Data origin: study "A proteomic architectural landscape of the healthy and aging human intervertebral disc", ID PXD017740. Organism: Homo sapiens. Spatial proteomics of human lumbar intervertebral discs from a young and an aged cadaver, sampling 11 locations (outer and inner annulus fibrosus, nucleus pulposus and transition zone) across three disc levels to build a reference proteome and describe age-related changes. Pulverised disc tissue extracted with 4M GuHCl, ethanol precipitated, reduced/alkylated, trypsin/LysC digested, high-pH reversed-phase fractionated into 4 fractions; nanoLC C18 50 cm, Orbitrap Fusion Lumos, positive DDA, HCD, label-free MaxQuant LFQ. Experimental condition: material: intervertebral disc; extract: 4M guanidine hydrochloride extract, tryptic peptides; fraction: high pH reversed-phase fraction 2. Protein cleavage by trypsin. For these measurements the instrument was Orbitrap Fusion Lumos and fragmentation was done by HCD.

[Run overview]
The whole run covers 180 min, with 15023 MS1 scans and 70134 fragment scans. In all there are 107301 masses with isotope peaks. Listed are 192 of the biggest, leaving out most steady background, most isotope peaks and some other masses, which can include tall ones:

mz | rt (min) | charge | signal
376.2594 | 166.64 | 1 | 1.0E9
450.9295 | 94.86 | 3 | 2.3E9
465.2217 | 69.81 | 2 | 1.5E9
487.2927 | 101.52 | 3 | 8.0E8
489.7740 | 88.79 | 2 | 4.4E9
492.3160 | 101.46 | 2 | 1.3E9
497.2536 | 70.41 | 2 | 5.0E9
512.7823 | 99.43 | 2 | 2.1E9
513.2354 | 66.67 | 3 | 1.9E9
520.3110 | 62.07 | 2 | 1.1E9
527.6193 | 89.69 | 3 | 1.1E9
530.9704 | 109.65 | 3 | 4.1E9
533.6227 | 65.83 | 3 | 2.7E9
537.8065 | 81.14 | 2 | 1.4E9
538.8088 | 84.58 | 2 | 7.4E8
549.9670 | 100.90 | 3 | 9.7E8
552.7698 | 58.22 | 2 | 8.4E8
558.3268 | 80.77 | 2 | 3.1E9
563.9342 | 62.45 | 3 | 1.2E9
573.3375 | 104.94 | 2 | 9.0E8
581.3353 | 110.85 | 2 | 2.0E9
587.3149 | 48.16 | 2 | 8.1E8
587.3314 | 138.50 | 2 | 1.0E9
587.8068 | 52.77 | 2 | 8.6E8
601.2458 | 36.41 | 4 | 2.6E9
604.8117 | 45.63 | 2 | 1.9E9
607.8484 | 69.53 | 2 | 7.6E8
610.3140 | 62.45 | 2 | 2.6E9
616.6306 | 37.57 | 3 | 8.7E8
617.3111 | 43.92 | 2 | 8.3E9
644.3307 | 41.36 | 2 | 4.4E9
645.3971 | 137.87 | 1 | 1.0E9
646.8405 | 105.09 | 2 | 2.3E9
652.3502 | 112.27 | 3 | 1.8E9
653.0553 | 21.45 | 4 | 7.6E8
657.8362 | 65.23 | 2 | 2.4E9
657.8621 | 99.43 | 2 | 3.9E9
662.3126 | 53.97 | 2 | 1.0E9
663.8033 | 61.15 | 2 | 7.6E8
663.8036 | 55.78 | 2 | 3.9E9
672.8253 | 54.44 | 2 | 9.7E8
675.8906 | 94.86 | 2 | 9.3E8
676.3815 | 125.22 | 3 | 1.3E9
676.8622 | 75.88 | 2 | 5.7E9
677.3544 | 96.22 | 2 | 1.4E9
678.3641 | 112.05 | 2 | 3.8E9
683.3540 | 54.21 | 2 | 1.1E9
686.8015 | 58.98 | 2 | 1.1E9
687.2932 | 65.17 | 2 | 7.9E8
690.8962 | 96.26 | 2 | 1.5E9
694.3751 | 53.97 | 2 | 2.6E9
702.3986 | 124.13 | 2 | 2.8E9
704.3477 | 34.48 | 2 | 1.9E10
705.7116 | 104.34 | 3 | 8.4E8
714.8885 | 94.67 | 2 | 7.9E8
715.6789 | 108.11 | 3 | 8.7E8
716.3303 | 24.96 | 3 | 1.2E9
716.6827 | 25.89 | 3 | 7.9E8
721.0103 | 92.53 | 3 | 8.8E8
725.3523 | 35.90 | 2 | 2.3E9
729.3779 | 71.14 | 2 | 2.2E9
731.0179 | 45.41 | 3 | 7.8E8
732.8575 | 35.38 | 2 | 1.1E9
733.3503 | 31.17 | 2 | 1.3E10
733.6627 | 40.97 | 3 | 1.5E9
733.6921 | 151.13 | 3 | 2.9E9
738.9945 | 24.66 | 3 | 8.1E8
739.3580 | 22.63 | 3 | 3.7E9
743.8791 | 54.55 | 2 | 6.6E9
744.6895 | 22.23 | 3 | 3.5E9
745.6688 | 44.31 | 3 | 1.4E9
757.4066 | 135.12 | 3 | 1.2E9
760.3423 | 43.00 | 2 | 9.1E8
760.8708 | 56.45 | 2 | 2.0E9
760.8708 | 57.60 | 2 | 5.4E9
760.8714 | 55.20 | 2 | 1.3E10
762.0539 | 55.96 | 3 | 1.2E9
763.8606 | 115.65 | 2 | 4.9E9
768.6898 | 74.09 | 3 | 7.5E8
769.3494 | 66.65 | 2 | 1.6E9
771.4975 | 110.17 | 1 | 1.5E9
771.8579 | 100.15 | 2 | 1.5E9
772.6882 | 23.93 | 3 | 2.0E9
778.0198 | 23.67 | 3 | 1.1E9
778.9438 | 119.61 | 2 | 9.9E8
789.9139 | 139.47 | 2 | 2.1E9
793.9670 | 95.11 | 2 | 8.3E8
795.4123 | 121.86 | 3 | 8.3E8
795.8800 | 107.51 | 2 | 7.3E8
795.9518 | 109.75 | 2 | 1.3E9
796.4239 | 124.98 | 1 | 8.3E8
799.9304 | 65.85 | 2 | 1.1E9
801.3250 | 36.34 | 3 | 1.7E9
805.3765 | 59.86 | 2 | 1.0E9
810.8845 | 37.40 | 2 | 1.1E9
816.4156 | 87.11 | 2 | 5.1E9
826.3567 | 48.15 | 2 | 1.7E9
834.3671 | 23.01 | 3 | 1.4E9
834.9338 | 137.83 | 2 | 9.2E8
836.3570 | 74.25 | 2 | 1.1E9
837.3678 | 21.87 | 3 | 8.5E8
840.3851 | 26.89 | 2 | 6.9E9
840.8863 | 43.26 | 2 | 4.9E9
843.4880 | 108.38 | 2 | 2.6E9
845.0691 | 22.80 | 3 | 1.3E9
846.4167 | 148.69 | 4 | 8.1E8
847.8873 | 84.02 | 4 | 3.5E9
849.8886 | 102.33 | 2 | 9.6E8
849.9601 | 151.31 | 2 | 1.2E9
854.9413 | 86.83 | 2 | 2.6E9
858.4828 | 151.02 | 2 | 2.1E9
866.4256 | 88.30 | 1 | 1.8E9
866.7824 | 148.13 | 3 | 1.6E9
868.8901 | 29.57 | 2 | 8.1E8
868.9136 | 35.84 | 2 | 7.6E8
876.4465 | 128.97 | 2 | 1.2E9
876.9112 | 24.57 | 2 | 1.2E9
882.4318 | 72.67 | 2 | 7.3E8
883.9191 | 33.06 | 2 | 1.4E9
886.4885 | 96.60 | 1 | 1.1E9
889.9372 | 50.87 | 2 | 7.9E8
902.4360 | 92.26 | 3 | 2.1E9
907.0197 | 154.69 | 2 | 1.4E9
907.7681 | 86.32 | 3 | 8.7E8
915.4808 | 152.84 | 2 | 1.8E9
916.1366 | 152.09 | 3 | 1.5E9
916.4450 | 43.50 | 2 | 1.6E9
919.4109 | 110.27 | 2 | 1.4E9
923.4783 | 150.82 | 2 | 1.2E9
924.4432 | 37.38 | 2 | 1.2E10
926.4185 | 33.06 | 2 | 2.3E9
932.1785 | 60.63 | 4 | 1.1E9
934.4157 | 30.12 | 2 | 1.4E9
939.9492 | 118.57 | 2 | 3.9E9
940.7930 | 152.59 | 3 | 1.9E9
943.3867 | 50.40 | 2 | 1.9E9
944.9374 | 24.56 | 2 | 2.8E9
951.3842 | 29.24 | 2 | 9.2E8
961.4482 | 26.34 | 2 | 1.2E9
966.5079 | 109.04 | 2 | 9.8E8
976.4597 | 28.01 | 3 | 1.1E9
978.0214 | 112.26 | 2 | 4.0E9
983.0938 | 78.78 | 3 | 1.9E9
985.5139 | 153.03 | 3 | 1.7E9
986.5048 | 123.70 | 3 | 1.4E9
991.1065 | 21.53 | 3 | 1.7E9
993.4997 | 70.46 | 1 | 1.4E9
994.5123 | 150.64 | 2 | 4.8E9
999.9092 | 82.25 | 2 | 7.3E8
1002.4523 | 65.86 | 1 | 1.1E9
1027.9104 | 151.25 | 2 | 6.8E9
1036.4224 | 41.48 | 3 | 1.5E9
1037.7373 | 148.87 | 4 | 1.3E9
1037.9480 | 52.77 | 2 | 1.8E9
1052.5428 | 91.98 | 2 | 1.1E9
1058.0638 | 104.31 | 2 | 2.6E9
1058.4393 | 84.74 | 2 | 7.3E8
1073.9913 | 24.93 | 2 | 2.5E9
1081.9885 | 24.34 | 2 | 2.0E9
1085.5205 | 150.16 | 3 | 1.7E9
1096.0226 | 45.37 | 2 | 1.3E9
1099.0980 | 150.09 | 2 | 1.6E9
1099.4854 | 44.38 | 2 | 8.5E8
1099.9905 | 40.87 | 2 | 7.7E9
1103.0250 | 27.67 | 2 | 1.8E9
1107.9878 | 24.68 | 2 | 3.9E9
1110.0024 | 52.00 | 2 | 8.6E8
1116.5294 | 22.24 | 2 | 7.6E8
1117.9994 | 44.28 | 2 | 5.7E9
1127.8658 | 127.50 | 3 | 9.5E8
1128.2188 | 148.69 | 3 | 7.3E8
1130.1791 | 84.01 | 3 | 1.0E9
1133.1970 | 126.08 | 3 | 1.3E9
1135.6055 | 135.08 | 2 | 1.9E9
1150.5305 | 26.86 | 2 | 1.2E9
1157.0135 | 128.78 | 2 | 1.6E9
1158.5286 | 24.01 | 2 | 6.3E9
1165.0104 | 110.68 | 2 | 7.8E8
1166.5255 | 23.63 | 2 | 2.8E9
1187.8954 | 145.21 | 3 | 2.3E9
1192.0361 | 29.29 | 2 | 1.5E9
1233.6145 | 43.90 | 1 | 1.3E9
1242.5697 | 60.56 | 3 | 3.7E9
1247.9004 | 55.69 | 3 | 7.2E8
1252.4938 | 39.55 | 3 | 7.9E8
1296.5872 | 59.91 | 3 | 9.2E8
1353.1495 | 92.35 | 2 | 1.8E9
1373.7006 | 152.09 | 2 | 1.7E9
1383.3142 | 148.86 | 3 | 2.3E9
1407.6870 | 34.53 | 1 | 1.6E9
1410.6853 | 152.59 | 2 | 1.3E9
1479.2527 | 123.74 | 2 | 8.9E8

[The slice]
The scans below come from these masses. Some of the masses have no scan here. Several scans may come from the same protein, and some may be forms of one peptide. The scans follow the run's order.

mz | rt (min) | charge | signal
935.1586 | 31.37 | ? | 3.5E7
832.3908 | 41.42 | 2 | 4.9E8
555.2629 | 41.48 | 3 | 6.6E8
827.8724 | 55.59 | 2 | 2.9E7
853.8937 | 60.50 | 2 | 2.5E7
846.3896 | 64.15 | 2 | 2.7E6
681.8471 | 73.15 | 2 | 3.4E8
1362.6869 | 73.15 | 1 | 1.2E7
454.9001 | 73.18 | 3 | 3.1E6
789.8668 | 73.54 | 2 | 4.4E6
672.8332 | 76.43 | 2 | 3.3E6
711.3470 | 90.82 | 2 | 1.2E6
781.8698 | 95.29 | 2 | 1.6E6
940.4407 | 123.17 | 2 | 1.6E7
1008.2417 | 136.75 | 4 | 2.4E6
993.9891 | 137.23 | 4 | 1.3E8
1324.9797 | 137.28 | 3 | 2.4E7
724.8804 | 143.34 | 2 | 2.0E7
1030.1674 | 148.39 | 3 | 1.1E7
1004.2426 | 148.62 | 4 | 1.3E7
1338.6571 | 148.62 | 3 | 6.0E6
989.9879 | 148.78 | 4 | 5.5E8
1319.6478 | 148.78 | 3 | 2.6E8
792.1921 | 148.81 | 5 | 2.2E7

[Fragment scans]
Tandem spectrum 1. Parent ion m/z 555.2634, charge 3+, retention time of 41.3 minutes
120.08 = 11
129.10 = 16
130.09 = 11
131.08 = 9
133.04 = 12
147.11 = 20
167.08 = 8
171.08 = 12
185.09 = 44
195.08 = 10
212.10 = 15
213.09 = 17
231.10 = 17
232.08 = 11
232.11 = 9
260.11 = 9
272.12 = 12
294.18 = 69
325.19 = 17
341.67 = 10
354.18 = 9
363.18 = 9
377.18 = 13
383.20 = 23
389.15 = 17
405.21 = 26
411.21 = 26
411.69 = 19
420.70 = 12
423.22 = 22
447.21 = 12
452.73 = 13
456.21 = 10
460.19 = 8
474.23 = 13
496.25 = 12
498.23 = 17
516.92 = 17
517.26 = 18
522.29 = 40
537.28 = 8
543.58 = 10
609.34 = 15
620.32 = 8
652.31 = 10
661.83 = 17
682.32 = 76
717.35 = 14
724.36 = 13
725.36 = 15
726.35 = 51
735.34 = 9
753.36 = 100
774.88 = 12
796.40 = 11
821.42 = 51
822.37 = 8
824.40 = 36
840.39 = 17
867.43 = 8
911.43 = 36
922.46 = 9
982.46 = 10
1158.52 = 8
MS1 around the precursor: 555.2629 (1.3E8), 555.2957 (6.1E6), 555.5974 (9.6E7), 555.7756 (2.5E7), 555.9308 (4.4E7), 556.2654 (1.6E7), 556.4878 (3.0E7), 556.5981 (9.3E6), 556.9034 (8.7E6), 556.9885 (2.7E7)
Fragment ions:
- 147.11: y1 +K
- 294.18: y2 +F
- 423.22: y3 +E
- 522.29: y4 +V
- 682.32: y5 +C(cam)
- 341.67: y5++
- 824.40: y7 +AA
- 661.83: y12++
- 726.35: y13++ +E
- 774.88: y14++ +P
- 516.92: y14+++
- 213.09: b2 +DP
- 498.23: b4 +ER
- 652.31: b6 +PG
- 753.36: b7 +T
- 377.18: b7++
- 840.39: b8 +S
- 420.70: b8++
- 911.43: b9 +A
- 456.21: b9++
- 982.46: b10 +A
- 129.10: y1-H2O
- 130.09: y1-NH3
- 405.21: y3-H2O
- 717.35: y13-H2O++
- 195.08: b2-H2O
- 735.34: b7-H2O
- 822.37: b8-H2O
- 411.69: b8-H2O++
- 447.21: b9-H2O++
- 185.09: a2
- 725.36: a7
- 232.08: AC(cam) internal
- 232.11: C(cam)V-CO internal
- 260.11: C(cam)V internal
- 383.20: PER internal
- 389.15: C(cam)VE internal
- 460.19: AC(cam)VE internal
- 537.28: PERPG internal
- 120.08: immonium F
- 133.04: immonium C(cam)
- 517.26: y14+++ isotope
Candidate sequences:
#1 DPERPGTSAAC(cam)VEFK, confident
Protein: Cartilage intermediate layer protein 2 (CILP2, Q8IUL8)

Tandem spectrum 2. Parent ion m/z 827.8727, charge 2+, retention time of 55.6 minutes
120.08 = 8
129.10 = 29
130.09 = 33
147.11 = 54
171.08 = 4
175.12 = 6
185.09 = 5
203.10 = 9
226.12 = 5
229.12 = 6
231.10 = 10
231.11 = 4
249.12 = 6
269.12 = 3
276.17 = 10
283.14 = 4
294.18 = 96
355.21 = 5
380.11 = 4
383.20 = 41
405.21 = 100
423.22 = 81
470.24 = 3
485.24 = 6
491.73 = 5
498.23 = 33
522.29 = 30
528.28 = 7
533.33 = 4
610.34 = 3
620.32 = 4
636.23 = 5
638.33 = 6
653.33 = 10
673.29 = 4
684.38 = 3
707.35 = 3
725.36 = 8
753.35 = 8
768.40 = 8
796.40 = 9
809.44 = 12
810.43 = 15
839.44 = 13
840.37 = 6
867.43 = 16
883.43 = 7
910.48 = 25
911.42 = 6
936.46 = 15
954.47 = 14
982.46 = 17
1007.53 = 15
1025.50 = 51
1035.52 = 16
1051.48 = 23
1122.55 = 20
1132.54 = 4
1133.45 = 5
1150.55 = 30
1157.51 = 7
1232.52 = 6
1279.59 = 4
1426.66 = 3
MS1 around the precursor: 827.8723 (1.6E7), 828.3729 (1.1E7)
Compared with scan 1, this peptide measures about 9.04 Da lighter. Recurring here: that scan's b4, b7, b9, b10, y1, y2, y3 and y4. Moved by the same mass: scan 1's y5 to 673.29.
Fragment ions:
- 147.11: y1 +K
- 294.18: y2 +F
- 423.22: y3 +E
- 522.29: y4 +V
- 673.29: y5 +C(triox)
- 1157.51: y11
- 498.23: b4
- 753.35: b7 +PGT
- 911.42: b9 +SA
- 982.46: b10 +A
- 491.73: b10++
- 1133.45: b11 +C(triox)
- 1232.52: b12 +V
- 129.10: y1-H2O
- 130.09: y1-NH3
- 276.17: y2-H2O
- 405.21: y3-H2O
- 185.09: a2
- 470.24: a4
- 725.36: a7
- 883.43: a9
- 954.47: a10
- 229.12: VE internal
- 380.11: C(triox)VE internal
- 383.20: PER internal
- 485.24: PGTSAA internal
- 638.33: PERPGT internal
- 120.08: immonium F
Candidate sequences:
#1 DPERPGTSAAC(triox)VEFK, probable
Protein: Cartilage intermediate layer protein 2 (CILP2, Q8IUL8)

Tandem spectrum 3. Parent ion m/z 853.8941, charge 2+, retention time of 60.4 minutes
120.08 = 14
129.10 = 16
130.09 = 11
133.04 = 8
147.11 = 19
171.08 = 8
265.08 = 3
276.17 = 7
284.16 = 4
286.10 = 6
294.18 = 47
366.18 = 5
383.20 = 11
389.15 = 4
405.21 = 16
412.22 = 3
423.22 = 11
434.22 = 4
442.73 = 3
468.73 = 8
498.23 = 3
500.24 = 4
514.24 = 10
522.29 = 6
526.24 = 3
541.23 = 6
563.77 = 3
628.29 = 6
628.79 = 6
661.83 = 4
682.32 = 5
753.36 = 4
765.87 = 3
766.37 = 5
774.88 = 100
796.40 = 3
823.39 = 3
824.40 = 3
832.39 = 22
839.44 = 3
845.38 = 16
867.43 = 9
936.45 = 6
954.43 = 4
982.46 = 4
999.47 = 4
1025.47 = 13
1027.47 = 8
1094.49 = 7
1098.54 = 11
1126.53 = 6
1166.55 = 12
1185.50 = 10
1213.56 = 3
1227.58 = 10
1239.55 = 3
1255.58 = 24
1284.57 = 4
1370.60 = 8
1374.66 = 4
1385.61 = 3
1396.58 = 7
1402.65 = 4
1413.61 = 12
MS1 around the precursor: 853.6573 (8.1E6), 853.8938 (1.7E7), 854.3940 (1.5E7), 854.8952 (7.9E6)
Relative to scan 1, the neutral mass is about 43.01 Da heavier. The peaks in common include that scan's y1, y2, y3, y4, y5, y7, y12++ and y14++. Shifted by that mass: that scan's b9 to 954.43, b10 to 1025.47.
Fragment ions:
- 147.11: y1 +K
- 294.18: y2 +F
- 423.22: y3 +E
- 522.29: y4 +V
- 682.32: y5 +C(cam)
- 753.36: y6 +A
- 824.40: y7 +A
- 1166.55: y11
- 661.83: y12++ +R
- 774.88: y14++ +PE
- 954.43: b9
- 1025.47: b10 +A
- 1185.50: b11 +C(cam)
- 1284.57: b12 +V
- 1413.61: b13 +E
- 129.10: y1-H2O
- 130.09: y1-NH3
- 276.17: y2-H2O
- 405.21: y3-H2O
- 498.23: y9-NH3++
- 526.24: y10-H2O++
- 765.87: y14-H2O++
- 1396.58: b13-NH3
- 1385.61: a13
- 845.38: precursor-NH3++
- 383.20: PER internal
- 389.15: C(cam)VE internal
- 120.08: immonium F
- 133.04: immonium C(cam)
- 766.37: y14-H2O++ isotope
Candidate sequences:
#1 (carb)-DPERPGTSAAC(cam)VEFK, probable
Protein: Cartilage intermediate layer protein 2 (CILP2, Q8IUL8)

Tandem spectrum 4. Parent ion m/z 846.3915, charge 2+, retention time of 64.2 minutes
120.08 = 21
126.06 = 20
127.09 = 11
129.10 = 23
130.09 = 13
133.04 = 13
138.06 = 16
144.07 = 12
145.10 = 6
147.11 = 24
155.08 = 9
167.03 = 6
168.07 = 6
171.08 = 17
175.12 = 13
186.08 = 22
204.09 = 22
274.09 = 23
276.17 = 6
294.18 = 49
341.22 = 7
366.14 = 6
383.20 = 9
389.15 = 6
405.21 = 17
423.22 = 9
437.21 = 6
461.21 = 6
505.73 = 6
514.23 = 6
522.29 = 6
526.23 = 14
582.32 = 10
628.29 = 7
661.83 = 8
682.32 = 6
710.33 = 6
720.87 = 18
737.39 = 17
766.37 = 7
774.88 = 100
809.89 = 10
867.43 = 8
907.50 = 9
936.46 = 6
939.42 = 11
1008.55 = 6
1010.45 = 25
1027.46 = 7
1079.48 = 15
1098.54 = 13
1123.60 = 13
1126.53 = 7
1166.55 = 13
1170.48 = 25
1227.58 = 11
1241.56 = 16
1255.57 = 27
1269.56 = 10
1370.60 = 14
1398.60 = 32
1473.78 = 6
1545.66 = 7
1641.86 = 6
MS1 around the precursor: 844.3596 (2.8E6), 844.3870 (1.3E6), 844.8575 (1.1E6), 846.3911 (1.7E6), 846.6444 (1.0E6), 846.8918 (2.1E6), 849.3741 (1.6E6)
Relative to scan 1, this peptide measures about 28.00 Da heavier. The peaks in common include that scan's y1, y2, y3, y4, y5, y12++ and y14++. Moved by the same mass: scan 1's b4 to 526.23, b9 to 939.42, b10 to 1010.45.
Fragment ions:
- 147.11: y1 +K
- 294.18: y2 +F
- 423.22: y3 +E
- 522.29: y4 +V
- 682.32: y5 +C(cam)
- 1166.55: y11
- 661.83: y12++ +R
- 774.88: y14++ +PE
- 526.23: b4
- 939.42: b9
- 1010.45: b10 +A
- 505.73: b10++
- 1170.48: b11 +C(cam)
- 1269.56: b12 +V
- 1398.60: b13 +E
- 1545.66: b14 +F
- 129.10: y1-H2O
- 130.09: y1-NH3
- 276.17: y2-H2O
- 405.21: y3-H2O
- 766.37: y14-NH3++
- 461.21: b9-H2O++
- 1241.56: a12
- 1370.60: a13
- 127.09: PG-CO internal
- 155.08: PG internal
- 383.20: PER internal
- 389.15: C(cam)VE internal
- 120.08: immonium F
- 133.04: immonium C(cam)
Candidate sequences:
#1 (fo)-DPERPGTSAAC(cam)VEFK, probable
Protein: Cartilage intermediate layer protein 2 (CILP2, Q8IUL8)

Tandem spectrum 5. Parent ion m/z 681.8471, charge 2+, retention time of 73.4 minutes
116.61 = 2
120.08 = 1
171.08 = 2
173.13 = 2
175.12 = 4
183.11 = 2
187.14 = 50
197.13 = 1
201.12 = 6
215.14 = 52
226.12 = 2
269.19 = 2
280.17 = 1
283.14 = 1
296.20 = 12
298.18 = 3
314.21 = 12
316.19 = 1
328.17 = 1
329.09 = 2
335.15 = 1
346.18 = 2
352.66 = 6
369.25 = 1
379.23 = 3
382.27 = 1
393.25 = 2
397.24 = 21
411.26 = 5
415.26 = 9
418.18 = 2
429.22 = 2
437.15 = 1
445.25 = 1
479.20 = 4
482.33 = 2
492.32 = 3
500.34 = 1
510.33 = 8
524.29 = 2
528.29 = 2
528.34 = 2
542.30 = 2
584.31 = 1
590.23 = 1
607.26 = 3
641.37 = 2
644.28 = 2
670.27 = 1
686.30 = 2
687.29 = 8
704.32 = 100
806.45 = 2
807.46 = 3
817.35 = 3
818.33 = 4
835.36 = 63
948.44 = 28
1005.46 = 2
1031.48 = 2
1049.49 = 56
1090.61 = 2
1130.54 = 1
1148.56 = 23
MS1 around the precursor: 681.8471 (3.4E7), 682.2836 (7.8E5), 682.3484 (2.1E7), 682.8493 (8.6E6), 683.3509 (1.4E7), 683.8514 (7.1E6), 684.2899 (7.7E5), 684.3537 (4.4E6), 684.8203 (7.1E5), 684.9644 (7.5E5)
Fragment ions:
- 175.12: y1 +R
- 335.15: y2 +C(cam)
- 479.20: y4 +GS
- 607.26: y5 +Q
- 704.32: y6 +P
- 352.66: y6++
- 835.36: y7 +M
- 418.18: y7++
- 948.44: y8 +I
- 1049.49: y9 +T
- 1148.56: y10 +V
- 215.14: b2 +TL
- 314.21: b3 +V
- 415.26: b4 +T
- 528.34: b5 +I
- 590.23: y5-NH3
- 686.30: y6-H2O
- 687.29: y6-NH3
- 817.35: y7-H2O
- 818.33: y7-NH3
- 1031.48: y9-H2O
- 1130.54: y10-H2O
- 197.13: b2-H2O
- 296.20: b3-H2O
- 397.24: b4-H2O
- 510.33: b5-H2O
- 641.37: b6-H2O
- 187.14: a2
- 500.34: a5
- 173.13: VT-CO internal
- 183.11: VT-H2O internal
- 201.12: VT internal
- 226.12: PQ internal
- 283.14: PQG internal
- 328.17: TIM-H2O internal
- 346.18: TIM internal
- 445.25: VTIM internal
Candidate sequences:
#1 TLVTIMPQGSC(cam)R, confident
Protein: Cartilage intermediate layer protein 2 (CILP2, Q8IUL8)

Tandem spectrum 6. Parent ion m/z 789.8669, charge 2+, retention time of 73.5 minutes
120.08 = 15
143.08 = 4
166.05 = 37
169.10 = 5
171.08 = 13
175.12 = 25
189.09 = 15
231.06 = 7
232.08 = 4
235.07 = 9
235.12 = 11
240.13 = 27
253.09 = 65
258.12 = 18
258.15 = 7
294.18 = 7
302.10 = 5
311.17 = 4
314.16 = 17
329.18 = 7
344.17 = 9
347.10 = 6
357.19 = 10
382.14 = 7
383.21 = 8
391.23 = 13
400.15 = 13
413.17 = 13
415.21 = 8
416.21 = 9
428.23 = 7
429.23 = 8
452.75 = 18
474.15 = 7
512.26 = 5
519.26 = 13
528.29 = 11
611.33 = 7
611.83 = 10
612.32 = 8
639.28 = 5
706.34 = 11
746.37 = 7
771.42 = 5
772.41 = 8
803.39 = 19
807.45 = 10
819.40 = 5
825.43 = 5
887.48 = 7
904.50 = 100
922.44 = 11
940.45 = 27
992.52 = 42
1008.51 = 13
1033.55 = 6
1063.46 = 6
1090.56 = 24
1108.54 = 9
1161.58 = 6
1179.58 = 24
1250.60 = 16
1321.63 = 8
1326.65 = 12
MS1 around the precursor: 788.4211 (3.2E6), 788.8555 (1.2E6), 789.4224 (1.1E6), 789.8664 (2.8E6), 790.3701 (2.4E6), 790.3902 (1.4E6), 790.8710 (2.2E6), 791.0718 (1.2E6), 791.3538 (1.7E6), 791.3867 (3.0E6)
Fragment ions:
- 166.05: y1 +M(ox)
- 253.09: y2 +S
- 400.15: y3 +F
- 639.28: y6 +PAA
- 235.12: b2 +HP
- 528.29: b5 +PPV
- 825.43: b8 +PAE
- 940.45: b9 +D
- 519.26: b10++ +P
- 1108.54: b11 +A
- 1179.58: b12 +A
- 1326.65: b13 +F
- 189.09: y2-CH4SO
- 235.07: y2-H2O
- 382.14: y3-H2O
- 314.16: b3-H2O
- 922.44: b9-H2O
- 1161.58: b12-H2O
- 240.13: PAA internal
- 294.18: PPV internal
- 391.23: PPPV internal
- 413.17: PAED internal
- 120.08: immonium F
Candidate sequences:
#1 HPPPVPAEDPAAFSM(ox), confident
Protein: Cartilage intermediate layer protein 2 (CILP2, Q8IUL8)

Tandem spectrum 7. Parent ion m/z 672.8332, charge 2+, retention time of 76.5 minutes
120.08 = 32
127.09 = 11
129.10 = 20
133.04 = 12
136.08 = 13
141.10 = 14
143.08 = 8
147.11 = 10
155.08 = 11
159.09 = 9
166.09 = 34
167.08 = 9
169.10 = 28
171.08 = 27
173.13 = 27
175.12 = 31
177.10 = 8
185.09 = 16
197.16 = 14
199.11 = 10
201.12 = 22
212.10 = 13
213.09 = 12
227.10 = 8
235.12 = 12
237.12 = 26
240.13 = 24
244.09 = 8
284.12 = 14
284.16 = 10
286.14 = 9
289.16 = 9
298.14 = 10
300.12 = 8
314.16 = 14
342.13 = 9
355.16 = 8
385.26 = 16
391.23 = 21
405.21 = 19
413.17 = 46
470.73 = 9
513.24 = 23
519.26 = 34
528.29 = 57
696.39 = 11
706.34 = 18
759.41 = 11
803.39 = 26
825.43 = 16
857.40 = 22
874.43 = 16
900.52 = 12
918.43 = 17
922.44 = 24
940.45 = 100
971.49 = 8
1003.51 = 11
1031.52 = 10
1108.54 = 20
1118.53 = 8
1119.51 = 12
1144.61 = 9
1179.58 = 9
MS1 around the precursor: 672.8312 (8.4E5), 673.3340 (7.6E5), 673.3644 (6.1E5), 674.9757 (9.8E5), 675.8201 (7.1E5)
Against scan 6, this peptide measures about 234.07 Da lighter. Recurring here: that scan's b2, b5, b8, b9, b10++, b11 and b12. Moved by the same mass: that scan's y3 to 166.09 (y1 here), y6 to 405.21 (y4 here).
Fragment ions:
- 166.09: y1 +F
- 237.12: y2 +A
- 405.21: y4 +PA
- 235.12: b2 +HP
- 528.29: b5 +PPV
- 696.39: b7 +PA
- 825.43: b8 +E
- 940.45: b9 +D
- 470.73: b9++
- 519.26: b10++ +P
- 1108.54: b11 +A
- 1179.58: b12 +A
- 314.16: b3-H2O
- 922.44: b9-H2O
- 240.13: PAA internal
- 284.12: DPA internal
- 298.14: PAE internal
- 342.13: EDP internal
- 355.16: DPAA internal
- 391.23: PPPV internal
- 413.17: PAED internal
- 120.08: immonium F
Candidate sequences:
#1 HPPPVPAEDPAAF, confident
Protein: Cartilage intermediate layer protein 2 (CILP2, Q8IUL8)

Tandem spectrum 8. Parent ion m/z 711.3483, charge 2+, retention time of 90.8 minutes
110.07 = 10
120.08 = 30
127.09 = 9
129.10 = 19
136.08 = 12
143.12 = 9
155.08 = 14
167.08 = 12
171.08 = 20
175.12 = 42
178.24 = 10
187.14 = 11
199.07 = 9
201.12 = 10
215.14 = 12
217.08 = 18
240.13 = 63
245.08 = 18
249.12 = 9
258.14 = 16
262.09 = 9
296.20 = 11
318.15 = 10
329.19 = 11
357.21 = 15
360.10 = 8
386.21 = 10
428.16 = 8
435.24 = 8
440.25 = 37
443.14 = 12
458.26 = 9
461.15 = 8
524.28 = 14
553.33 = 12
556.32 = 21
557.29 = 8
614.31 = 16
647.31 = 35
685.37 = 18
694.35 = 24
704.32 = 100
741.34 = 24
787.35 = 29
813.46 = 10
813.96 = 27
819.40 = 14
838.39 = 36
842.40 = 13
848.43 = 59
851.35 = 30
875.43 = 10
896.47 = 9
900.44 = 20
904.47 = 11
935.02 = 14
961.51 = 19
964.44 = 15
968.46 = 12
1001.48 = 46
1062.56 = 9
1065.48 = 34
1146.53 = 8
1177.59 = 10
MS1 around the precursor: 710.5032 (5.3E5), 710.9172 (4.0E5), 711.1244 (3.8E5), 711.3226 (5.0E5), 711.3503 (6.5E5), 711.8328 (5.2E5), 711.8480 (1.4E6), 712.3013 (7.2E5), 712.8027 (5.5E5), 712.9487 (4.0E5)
Fragment ions:
- 175.12: y1 +R
- 704.32: y6
- 851.35: y7 +M(ox)
- 964.44: y8 +I
- 1065.48: y9 +T
- 258.14: b2 +(carb)-TL
- 357.21: b3 +V
- 458.26: b4 +T
- 787.35: y7-CH4SO
- 900.44: y8-CH4SO
- 1001.48: y9-CH4SO
- 1146.53: y10-H2O
- 240.13: b2-H2O
- 440.25: b4-H2O
- 553.33: b5-H2O
Candidate sequences:
#1 (carb)-TLVTIM(ox)PQGSC(cam)R, probable
Protein: Cartilage intermediate layer protein 2 (CILP2, Q8IUL8)

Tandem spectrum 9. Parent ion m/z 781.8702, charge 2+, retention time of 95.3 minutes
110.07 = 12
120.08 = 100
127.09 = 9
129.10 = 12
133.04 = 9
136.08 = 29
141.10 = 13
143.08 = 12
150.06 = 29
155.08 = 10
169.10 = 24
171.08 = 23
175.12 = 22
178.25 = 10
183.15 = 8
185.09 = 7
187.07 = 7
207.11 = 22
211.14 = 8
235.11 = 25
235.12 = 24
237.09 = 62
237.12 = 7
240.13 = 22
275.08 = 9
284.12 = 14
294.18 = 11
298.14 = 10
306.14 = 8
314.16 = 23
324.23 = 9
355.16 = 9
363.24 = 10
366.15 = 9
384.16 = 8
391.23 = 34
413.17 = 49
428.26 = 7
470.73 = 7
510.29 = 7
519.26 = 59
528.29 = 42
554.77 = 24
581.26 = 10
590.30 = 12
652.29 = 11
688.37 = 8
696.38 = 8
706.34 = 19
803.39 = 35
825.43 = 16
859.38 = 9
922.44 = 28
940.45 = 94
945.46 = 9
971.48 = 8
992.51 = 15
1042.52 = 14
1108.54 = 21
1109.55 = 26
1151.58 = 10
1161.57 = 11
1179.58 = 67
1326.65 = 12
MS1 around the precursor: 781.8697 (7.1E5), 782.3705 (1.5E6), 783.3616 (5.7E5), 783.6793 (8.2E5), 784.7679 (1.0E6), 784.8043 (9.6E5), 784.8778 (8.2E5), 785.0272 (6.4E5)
Relative to scan 6, this peptide measures about 15.99 Da lighter. The peaks in common include scan 6's b2, b5, b8, b9, b10++, b11, b12 and b13. Moved by the same mass: that scan's y1 to 150.06, y2 to 237.09, y3 to 384.16.
Fragment ions:
- 150.06: y1 +M
- 237.09: y2 +S
- 384.16: y3 +F
- 235.12: b2 +HP
- 528.29: b5 +PPV
- 696.38: b7 +PA
- 825.43: b8 +E
- 940.45: b9 +D
- 470.73: b9++
- 519.26: b10++ +P
- 1108.54: b11 +A
- 554.77: b11++
- 1179.58: b12 +A
- 590.30: b12++
- 1326.65: b13 +F
- 366.15: y3-H2O
- 314.16: b3-H2O
- 510.29: b5-H2O
- 922.44: b9-H2O
- 1161.57: b12-H2O
- 1151.58: a12
- 141.10: PA-CO internal
- 143.08: AA internal
- 169.10: PA internal
- 207.11: FS-CO internal
- 235.11: FS internal
- 240.13: PAA internal
- 284.12: DPA internal
- 294.18: PPV internal
- 298.14: PAE internal
- 306.14: AFS internal
- 355.16: DPAA internal
- 391.23: PPPV internal
- 413.17: PAED internal
- 581.26: PAEDPA internal
- 110.07: immonium H
- 120.08: immonium F
- 1109.55: b11 isotope
Candidate sequences:
#1 HPPPVPAEDPAAFSM, confident
Protein: Cartilage intermediate layer protein 2 (CILP2, Q8IUL8)

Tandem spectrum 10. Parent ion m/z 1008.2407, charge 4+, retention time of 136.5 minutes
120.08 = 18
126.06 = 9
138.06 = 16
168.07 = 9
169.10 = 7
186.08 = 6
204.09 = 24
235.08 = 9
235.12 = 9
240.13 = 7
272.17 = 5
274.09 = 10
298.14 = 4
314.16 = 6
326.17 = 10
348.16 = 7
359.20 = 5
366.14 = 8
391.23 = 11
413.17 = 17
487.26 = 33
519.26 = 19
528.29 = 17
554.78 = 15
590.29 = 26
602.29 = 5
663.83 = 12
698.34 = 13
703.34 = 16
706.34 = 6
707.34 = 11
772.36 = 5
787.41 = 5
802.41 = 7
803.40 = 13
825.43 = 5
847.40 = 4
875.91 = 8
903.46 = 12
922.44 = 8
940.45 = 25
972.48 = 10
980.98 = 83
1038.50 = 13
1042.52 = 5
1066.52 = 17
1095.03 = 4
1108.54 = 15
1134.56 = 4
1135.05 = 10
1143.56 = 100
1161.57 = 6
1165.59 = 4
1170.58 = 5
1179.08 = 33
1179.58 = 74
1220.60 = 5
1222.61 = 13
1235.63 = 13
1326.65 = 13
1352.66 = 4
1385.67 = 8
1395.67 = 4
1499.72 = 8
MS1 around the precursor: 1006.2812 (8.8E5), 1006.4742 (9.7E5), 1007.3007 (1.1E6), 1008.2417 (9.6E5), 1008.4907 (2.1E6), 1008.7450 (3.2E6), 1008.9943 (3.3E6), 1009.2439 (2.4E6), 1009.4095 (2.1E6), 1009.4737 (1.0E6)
Compared with scan 6, the neutral mass is about 2451.21 Da heavier. Recurring here: that scan's b2, b5, b8, b9, b10++, b11, b12 and b13.
Fragment ions:
- 272.17: y2 +PR
- 359.20: y3 +S
- 487.26: y4 +Q
- 602.29: y5 +D
- 703.34: y6 +T
- 802.41: y7 +V
- 903.46: y8 +T
- 1066.52: y9 +Y
- 1165.59: y10 +V
- 1222.61: y11 +G
- 1385.67: y12 +Y
- 1499.72: y13 +N
- 847.40: y14++ +H(cam)
- 875.91: y15++ +G
- 980.98: y17++ +PL
- 1038.50: y18++ +D
- 1095.03: y19++ +L
- 1143.56: y20++ +P
- 1179.08: y21++ +A
- 1235.63: y22++ +L
- 1352.66: y24++ +SM(ox)
- 235.12: b2 +HP
- 528.29: b5 +PPV
- 825.43: b8 +PAE
- 940.45: b9 +D
- 519.26: b10++ +P
- 1108.54: b11 +A
- 554.78: b11++
- 1179.58: b12 +A
- 590.29: b12++
- 1326.65: b13 +F
- 663.83: b13++
- 707.34: b14++ +S
- 972.48: y17-NH3++
- 1134.56: y20-H2O++
- 1135.05: y20-NH3++
- 1170.58: y21-NH3++
- 314.16: b3-H2O
- 922.44: b9-H2O
- 1161.57: b12-H2O
- 1395.67: b14-H2O
- 698.34: b14-H2O++
- 169.10: PA internal
- 235.08: SM(ox) internal
- 240.13: PAA internal
- 298.14: PAE internal
- 326.17: PLD internal
- 348.16: SM(ox)L internal
- 391.23: PPPV internal
- 413.17: PAED internal
- 120.08: immonium F
Candidate sequences:
#1 HPPPVPAEDPAAFSM(ox)LAPLDPLGH(cam)NYGVYTVTDQSPR, probable
Protein: Cartilage intermediate layer protein 2 (CILP2, Q8IUL8)

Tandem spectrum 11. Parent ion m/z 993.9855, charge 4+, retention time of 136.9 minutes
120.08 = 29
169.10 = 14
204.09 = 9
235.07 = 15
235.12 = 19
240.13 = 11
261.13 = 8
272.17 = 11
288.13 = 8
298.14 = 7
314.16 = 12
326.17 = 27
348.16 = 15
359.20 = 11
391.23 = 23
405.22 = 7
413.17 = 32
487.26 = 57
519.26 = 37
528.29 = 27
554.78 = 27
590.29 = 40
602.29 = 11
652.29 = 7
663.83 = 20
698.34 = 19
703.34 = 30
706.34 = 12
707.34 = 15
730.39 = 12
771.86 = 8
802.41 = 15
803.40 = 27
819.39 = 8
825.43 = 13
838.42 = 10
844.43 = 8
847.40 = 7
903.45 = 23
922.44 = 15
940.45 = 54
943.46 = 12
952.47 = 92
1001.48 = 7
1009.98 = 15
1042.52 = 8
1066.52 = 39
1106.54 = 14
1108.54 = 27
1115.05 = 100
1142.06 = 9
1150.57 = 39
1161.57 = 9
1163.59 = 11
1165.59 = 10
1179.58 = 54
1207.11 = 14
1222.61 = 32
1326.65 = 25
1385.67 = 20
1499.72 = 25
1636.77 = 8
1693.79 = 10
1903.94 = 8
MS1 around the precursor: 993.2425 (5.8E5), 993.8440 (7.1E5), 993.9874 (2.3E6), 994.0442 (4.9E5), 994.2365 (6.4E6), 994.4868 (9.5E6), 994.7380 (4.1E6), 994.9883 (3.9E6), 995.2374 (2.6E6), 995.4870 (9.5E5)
Against scan 10, the neutral mass is about 57.02 Da lighter. Shared peaks include that scan's y6, y7, y8, y9, y10, y11, y12 and y13. Shifted by that mass, divided by the ion's charge: scan 10's y15++ to 847.40, y17++ to 952.47, y18++ to 1009.98, y20++ to 1115.05, y21++ to 1150.57.
Fragment ions:
- 272.17: y2 +PR
- 359.20: y3 +S
- 487.26: y4 +Q
- 602.29: y5 +D
- 703.34: y6 +T
- 802.41: y7 +V
- 903.45: y8 +T
- 1066.52: y9 +Y
- 1165.59: y10 +V
- 1222.61: y11 +G
- 1385.67: y12 +Y
- 1499.72: y13 +N
- 1636.77: y14 +H
- 1693.79: y15 +G
- 847.40: y15++
- 1903.94: y17 +PL
- 952.47: y17++
- 1009.98: y18++ +D
- 1115.05: y20++ +PL
- 1150.57: y21++ +A
- 1207.11: y22++ +L
- 235.12: b2 +HP
- 528.29: b5 +PPV
- 825.43: b8 +PAE
- 940.45: b9 +D
- 519.26: b10++ +P
- 1108.54: b11 +A
- 554.78: b11++
- 1179.58: b12 +A
- 590.29: b12++
- 1326.65: b13 +F
- 663.83: b13++
- 707.34: b14++ +S
- 943.46: y17-H2O++
- 1001.48: y18-NH3++
- 1106.54: y20-NH3++
- 1142.06: y21-NH3++
- 314.16: b3-H2O
- 922.44: b9-H2O
- 1161.57: b12-H2O
- 698.34: b14-H2O++
- 771.86: b15-H2O++
- 169.10: PA internal
- 235.07: SM(ox) internal
- 240.13: PAA internal
- 261.13: M(ox)L internal
- 298.14: PAE internal
- 326.17: PLD internal
- 348.16: SM(ox)L internal
- 391.23: PPPV internal
- 405.22: PLGH internal
- 413.17: PAED internal
- 120.08: immonium F
Candidate sequences:
#1 HPPPVPAEDPAAFSM(ox)LAPLDPLGHNYGVYTVTDQSPR, confident
Protein: Cartilage intermediate layer protein 2 (CILP2, Q8IUL8)

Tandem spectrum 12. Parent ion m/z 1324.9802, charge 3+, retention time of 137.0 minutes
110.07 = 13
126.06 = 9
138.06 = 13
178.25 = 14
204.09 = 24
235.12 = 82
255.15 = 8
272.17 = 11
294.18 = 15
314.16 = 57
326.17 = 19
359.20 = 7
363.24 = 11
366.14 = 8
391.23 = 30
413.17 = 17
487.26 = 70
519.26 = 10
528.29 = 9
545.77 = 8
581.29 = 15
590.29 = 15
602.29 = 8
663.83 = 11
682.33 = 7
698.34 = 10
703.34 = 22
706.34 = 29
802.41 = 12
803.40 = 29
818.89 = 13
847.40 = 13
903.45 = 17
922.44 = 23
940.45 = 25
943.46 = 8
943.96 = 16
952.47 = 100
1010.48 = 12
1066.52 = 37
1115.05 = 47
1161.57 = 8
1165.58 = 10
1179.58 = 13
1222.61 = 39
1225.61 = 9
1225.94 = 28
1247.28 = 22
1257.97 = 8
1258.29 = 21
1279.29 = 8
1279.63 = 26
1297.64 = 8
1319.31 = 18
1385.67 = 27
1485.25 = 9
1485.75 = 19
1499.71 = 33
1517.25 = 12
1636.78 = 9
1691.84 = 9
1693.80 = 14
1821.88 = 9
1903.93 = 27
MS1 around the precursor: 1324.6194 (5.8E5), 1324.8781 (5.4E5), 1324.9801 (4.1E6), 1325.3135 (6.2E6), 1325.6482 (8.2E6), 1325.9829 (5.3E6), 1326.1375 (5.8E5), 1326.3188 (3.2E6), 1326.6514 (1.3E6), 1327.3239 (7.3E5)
The same neutral mass as scan 11, in a different charge state and at about the same time. Shared peaks include scan 11's y12, y13, y14, y15, y15++, y17, y17++ and y20++.
Fragment ions:
- 272.17: y2 +PR
- 359.20: y3 +S
- 487.26: y4 +Q
- 602.29: y5 +D
- 703.34: y6 +T
- 802.41: y7 +V
- 903.45: y8 +T
- 1066.52: y9 +Y
- 1165.58: y10 +V
- 1222.61: y11 +G
- 1385.67: y12 +Y
- 1499.71: y13 +N
- 1636.78: y14 +H
- 818.89: y14++
- 1693.80: y15 +G
- 847.40: y15++
- 1903.93: y17 +PL
- 952.47: y17++
- 1115.05: y20++ +PLD
- 1517.25: y28++
- 1279.29: y36+++
- 235.12: b2 +HP
- 528.29: b5 +PPV
- 940.45: b9
- 1179.58: b12 +PAA
- 590.29: b12++
- 663.83: b13++ +F
- 255.15: y2-NH3
- 943.46: y17-H2O++
- 943.96: y17-NH3++
- 314.16: b3-H2O
- 922.44: b9-H2O
- 545.77: b11-H2O++
- 1161.57: b12-H2O
- 581.29: b12-H2O++
- 698.34: b14-H2O++
- 1319.31: precursor-NH3+++
- 294.18: PPV internal
- 326.17: PLD internal
- 391.23: PPPV internal
- 413.17: PAED internal
- 519.26: PLGHN internal
- 682.33: PLGHNY internal
- 110.07: immonium H
- 1279.63: y36+++ isotope
Candidate sequences:
#1 HPPPVPAEDPAAFSM(ox)LAPLDPLGHNYGVYTVTDQSPR, confident
Protein: Cartilage intermediate layer protein 2 (CILP2, Q8IUL8)

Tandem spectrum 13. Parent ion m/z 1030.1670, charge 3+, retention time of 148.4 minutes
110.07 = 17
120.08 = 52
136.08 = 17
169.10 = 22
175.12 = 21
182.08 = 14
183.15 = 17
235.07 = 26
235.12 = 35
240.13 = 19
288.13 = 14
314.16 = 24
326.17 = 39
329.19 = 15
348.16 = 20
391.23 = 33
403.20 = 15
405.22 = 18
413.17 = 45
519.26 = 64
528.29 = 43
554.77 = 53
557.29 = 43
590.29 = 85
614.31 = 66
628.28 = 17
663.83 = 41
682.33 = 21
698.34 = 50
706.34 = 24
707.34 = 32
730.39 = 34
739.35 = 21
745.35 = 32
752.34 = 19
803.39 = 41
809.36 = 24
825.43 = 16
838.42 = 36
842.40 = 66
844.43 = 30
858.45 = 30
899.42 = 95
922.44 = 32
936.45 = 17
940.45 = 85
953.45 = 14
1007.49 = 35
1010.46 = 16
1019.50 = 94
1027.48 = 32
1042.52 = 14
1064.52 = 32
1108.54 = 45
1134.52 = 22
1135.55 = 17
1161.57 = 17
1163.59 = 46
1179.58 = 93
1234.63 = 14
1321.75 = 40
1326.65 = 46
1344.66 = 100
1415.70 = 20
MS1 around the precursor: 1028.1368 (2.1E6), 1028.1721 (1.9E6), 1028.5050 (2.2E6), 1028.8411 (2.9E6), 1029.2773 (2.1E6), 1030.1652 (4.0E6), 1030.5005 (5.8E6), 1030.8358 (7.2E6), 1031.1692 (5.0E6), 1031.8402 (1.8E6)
Relative to scan 11, this peptide measures about 884.43 Da lighter. Shared peaks include scan 11's b10++, b11, b11++, b12, b12++, b13, b13++ and b14++. Moved by the same mass: that scan's y9 to 182.08 (y1 here), y14 to 752.34 (y6 here), y15 to 809.36 (y7 here), y17 to 1019.50 (y9 here).
Fragment ions:
- 182.08: y1 +Y
- 752.34: y6
- 809.36: y7 +G
- 922.44: y8 +L
- 1019.50: y9 +P
- 1134.52: y10 +D
- 1344.66: y12 +PL
- 1415.70: y13 +A
- 235.12: b2 +HP
- 528.29: b5 +PPV
- 825.43: b8 +PAE
- 940.45: b9 +D
- 519.26: b10++ +P
- 1108.54: b11 +A
- 554.77: b11++
- 1179.58: b12 +A
- 590.29: b12++
- 1326.65: b13 +F
- 663.83: b13++
- 707.34: b14++ +S
- 314.16: b3-H2O
- 1161.57: b12-H2O
- 698.34: b14-H2O++
- 169.10: PA internal
- 235.07: SM(ox) internal
- 240.13: PAA internal
- 326.17: PLD internal
- 348.16: SM(ox)L internal
- 391.23: PPPV internal
- 405.22: PLGH internal
- 413.17: PAED internal
- 682.33: PLGHNY internal
- 110.07: immonium H
- 120.08: immonium F
- 136.08: immonium Y
Candidate sequences:
#1 HPPPVPAEDPAAFSM(ox)LAPLDPLGHNYGVY, confident
Protein: Cartilage intermediate layer protein 2 (CILP2, Q8IUL8)

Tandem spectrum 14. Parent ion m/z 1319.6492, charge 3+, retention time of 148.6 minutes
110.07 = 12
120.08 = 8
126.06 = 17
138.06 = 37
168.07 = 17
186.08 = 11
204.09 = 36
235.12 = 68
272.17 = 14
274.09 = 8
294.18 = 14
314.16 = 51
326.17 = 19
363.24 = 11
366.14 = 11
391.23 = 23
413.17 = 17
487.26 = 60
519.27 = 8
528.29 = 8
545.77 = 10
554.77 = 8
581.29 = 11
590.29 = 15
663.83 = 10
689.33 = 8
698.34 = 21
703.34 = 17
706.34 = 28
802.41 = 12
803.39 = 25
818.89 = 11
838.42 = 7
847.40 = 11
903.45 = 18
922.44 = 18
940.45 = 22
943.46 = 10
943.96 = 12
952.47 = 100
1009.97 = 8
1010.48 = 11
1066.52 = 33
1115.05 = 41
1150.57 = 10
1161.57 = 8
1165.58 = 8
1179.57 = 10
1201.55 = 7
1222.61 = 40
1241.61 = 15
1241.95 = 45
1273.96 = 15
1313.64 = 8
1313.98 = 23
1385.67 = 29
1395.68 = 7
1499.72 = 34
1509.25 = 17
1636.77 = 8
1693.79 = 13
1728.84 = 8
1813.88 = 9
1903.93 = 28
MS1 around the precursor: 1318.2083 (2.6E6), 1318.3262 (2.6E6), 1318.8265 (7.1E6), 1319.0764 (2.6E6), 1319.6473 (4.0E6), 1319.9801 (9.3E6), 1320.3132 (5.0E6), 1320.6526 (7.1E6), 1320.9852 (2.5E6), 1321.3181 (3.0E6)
Relative to scan 11, this peptide measures about 15.99 Da lighter. Recurring here: that scan's y14, y15, y15++, y17, y17++, y18++, y20++ and y21++.
Fragment ions:
- 272.17: y2 +PR
- 487.26: y4 +QS
- 703.34: y6 +TD
- 802.41: y7 +V
- 903.45: y8 +T
- 1066.52: y9 +Y
- 1165.58: y10 +V
- 1222.61: y11 +G
- 1385.67: y12 +Y
- 1499.72: y13 +N
- 1636.77: y14 +H
- 818.89: y14++
- 1693.79: y15 +G
- 847.40: y15++
- 1903.93: y17 +PL
- 952.47: y17++
- 1009.97: y18++ +D
- 1115.05: y20++ +PL
- 1150.57: y21++ +A
- 1509.25: y28++
- 1241.61: y35+++
- 1273.96: y36+++ +P
- 235.12: b2 +HP
- 528.29: b5 +PPV
- 940.45: b9
- 554.77: b11++ +PA
- 1179.57: b12 +A
- 590.29: b12++
- 663.83: b13++ +F
- 1728.84: b17
- 943.46: y17-H2O++
- 943.96: y17-NH3++
- 314.16: b3-H2O
- 922.44: b9-H2O
- 545.77: b11-H2O++
- 1161.57: b12-H2O
- 581.29: b12-H2O++
- 1395.68: b14-H2O
- 698.34: b14-H2O++
- 1313.64: precursor-H2O+++
- 1313.98: precursor-NH3+++
- 294.18: PPV internal
- 326.17: PLD internal
- 391.23: PPPV internal
- 413.17: PAED internal
- 519.27: PLGHN internal
- 110.07: immonium H
- 120.08: immonium F
- 1010.48: y18++ isotope
- 1241.95: y35+++ isotope
Candidate sequences:
#1 HPPPVPAEDPAAFSMLAPLDPLGHNYGVYTVTDQSPR, confident
Protein: Cartilage intermediate layer protein 2 (CILP2, Q8IUL8)

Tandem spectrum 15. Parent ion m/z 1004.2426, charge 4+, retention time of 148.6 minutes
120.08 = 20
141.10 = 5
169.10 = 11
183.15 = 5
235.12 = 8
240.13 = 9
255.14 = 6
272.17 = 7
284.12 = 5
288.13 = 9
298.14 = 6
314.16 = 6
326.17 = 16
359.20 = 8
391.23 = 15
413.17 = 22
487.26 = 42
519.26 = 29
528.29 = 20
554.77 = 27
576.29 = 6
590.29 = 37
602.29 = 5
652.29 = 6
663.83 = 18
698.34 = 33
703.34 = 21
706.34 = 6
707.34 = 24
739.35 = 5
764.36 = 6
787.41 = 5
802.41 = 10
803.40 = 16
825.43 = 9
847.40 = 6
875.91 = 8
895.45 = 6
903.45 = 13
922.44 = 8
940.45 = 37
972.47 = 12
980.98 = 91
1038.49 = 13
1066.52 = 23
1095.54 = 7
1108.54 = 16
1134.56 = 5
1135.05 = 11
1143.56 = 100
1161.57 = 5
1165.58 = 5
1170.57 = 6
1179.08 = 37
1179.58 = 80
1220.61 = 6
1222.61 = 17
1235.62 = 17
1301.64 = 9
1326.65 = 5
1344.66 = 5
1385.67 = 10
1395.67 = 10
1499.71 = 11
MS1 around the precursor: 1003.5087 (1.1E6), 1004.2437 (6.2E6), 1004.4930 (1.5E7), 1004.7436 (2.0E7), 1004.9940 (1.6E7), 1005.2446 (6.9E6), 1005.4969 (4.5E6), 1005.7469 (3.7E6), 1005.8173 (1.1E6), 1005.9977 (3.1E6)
Relative to scan 14, the neutral mass is about 57.02 Da heavier. Shared peaks include that scan's y6, y7, y8, y9, y10, y11, y12 and y13. Shifted by that mass, divided by the ion's charge: that scan's y14++ to 847.40, y15++ to 875.91, y17++ to 980.98, y18++ to 1038.49, y20++ to 1143.56.
Fragment ions:
- 272.17: y2 +PR
- 359.20: y3 +S
- 487.26: y4 +Q
- 602.29: y5 +D
- 703.34: y6 +T
- 802.41: y7 +V
- 903.45: y8 +T
- 1066.52: y9 +Y
- 1165.58: y10 +V
- 1222.61: y11 +G
- 1385.67: y12 +Y
- 1499.71: y13 +N
- 847.40: y14++ +H(cam)
- 875.91: y15++ +G
- 980.98: y17++ +PL
- 1038.49: y18++ +D
- 1143.56: y20++ +PL
- 1179.08: y21++ +A
- 1235.62: y22++ +L
- 1344.66: y24++ +SM
- 235.12: b2 +HP
- 528.29: b5 +PPV
- 825.43: b8 +PAE
- 940.45: b9 +D
- 519.26: b10++ +P
- 1108.54: b11 +A
- 554.77: b11++
- 1179.58: b12 +A
- 590.29: b12++
- 1326.65: b13 +F
- 663.83: b13++
- 707.34: b14++ +S
- 255.14: y2-NH3
- 972.47: y17-NH3++
- 1134.56: y20-H2O++
- 1135.05: y20-NH3++
- 1170.57: y21-NH3++
- 314.16: b3-H2O
- 922.44: b9-H2O
- 1161.57: b12-H2O
- 1395.67: b14-H2O
- 698.34: b14-H2O++
- 141.10: PA-CO internal
- 169.10: PA internal
- 240.13: PAA internal
- 284.12: DPA internal
- 298.14: PAE internal
- 326.17: PLD internal
- 391.23: PPPV internal
- 413.17: PAED internal
- 576.29: PLGH(cam)N internal
- 739.35: PLGH(cam)NY internal
- 120.08: immonium F
Candidate sequences:
#1 HPPPVPAEDPAAFSMLAPLDPLGH(cam)NYGVYTVTDQSPR, probable
Protein: Cartilage intermediate layer protein 2 (CILP2, Q8IUL8)

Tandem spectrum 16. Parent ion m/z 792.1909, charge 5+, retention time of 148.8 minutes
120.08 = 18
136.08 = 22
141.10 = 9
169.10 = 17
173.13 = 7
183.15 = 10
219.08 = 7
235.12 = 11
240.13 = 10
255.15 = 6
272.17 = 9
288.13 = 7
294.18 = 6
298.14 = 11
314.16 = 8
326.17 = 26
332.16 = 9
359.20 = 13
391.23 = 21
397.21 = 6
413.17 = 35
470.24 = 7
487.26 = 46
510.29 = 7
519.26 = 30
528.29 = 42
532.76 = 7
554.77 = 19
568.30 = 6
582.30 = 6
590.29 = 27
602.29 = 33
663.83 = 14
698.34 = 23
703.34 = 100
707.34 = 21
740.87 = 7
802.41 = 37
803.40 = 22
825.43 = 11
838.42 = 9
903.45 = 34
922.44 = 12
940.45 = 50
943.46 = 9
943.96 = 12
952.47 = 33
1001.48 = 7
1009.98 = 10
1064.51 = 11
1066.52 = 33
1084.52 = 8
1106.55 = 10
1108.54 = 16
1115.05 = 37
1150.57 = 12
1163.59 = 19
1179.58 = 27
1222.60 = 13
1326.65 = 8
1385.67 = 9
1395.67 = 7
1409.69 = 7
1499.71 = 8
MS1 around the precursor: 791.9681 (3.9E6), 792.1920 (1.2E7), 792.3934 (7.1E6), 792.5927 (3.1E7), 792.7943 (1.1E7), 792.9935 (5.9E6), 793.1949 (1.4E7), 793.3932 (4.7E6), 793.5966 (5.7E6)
The same neutral mass as scan 14, at another charge and at about the same time. The peaks in common include scan 14's y9, y11, y12, y13, y17++, y18++, y20++ and y21++.
Fragment ions:
- 272.17: y2 +PR
- 359.20: y3 +S
- 487.26: y4 +Q
- 602.29: y5 +D
- 703.34: y6 +T
- 802.41: y7 +V
- 903.45: y8 +T
- 1066.52: y9 +Y
- 1222.60: y11 +GV
- 1385.67: y12 +Y
- 1499.71: y13 +N
- 952.47: y17++
- 1009.98: y18++ +D
- 1115.05: y20++ +PL
- 1150.57: y21++ +A
- 235.12: b2 +HP
- 528.29: b5 +PPV
- 825.43: b8 +PAE
- 940.45: b9 +D
- 519.26: b10++ +P
- 1108.54: b11 +A
- 554.77: b11++
- 1179.58: b12 +A
- 590.29: b12++
- 1326.65: b13 +F
- 663.83: b13++
- 707.34: b14++ +S
- 255.15: y2-NH3
- 470.24: y4-NH3
- 943.46: y17-H2O++
- 943.96: y17-NH3++
- 1106.55: y20-NH3++
- 314.16: b3-H2O
- 510.29: b5-H2O
- 922.44: b9-H2O
- 1395.67: b14-H2O
- 698.34: b14-H2O++
- 141.10: PA-CO internal
- 169.10: PA internal
- 219.08: SM internal
- 240.13: PAA internal
- 294.18: PPV internal
- 298.14: PAE internal
- 326.17: PLD internal
- 332.16: SML internal
- 391.23: PPPV internal
- 397.21: VPAE internal
- 413.17: PAED internal
- 120.08: immonium F
- 136.08: immonium Y
Candidate sequences:
#1 HPPPVPAEDPAAFSMLAPLDPLGHNYGVYTVTDQSPR, confident
Protein: Cartilage intermediate layer protein 2 (CILP2, Q8IUL8)

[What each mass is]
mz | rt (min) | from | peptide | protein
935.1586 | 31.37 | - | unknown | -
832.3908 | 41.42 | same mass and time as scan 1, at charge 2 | DPERPGTSAAC(cam)VEFK | CILP2
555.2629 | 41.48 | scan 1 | DPERPGTSAAC(cam)VEFK | CILP2
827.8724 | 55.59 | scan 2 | DPERPGTSAAC(triox)VEFK | CILP2
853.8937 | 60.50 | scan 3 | (carb)-DPERPGTSAAC(cam)VEFK | CILP2
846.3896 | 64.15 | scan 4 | (fo)-DPERPGTSAAC(cam)VEFK | CILP2
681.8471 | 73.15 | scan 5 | TLVTIMPQGSC(cam)R | CILP2
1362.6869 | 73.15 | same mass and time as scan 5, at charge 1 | TLVTIMPQGSC(cam)R | CILP2
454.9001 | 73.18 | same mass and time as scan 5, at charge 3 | TLVTIMPQGSC(cam)R | CILP2
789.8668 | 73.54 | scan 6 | HPPPVPAEDPAAFSM(ox) | CILP2
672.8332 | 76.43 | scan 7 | HPPPVPAEDPAAF | CILP2
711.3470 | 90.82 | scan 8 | (carb)-TLVTIM(ox)PQGSC(cam)R | CILP2
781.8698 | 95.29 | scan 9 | HPPPVPAEDPAAFSM | CILP2
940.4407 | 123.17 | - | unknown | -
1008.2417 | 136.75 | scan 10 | HPPPVPAEDPAAFSM(ox)LAPLDPLGH(cam)NYGVYTVTDQSPR | CILP2
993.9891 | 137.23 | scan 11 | HPPPVPAEDPAAFSM(ox)LAPLDPLGHNYGVYTVTDQSPR | CILP2
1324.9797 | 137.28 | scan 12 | HPPPVPAEDPAAFSM(ox)LAPLDPLGHNYGVYTVTDQSPR | CILP2
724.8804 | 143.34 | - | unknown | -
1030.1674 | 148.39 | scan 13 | HPPPVPAEDPAAFSM(ox)LAPLDPLGHNYGVY | CILP2
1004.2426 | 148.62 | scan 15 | HPPPVPAEDPAAFSMLAPLDPLGH(cam)NYGVYTVTDQSPR | CILP2
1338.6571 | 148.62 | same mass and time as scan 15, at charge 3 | HPPPVPAEDPAAFSMLAPLDPLGH(cam)NYGVYTVTDQSPR | CILP2
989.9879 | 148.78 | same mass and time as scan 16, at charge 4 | HPPPVPAEDPAAFSMLAPLDPLGHNYGVYTVTDQSPR | CILP2
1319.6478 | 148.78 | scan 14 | HPPPVPAEDPAAFSMLAPLDPLGHNYGVYTVTDQSPR | CILP2
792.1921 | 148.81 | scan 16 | HPPPVPAEDPAAFSMLAPLDPLGHNYGVYTVTDQSPR | CILP2

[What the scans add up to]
- Scans 1, 2, 3, 4, 5, 6, 7, 8, 9, 10, 11, 12, 13, 14, 15 and 16: 6 peptides of Cartilage intermediate layer protein 2 (CILP2, Q8IUL8). These scans cover residues 980-994, 1008-1019 and 1034-1070 of its 1156 residues.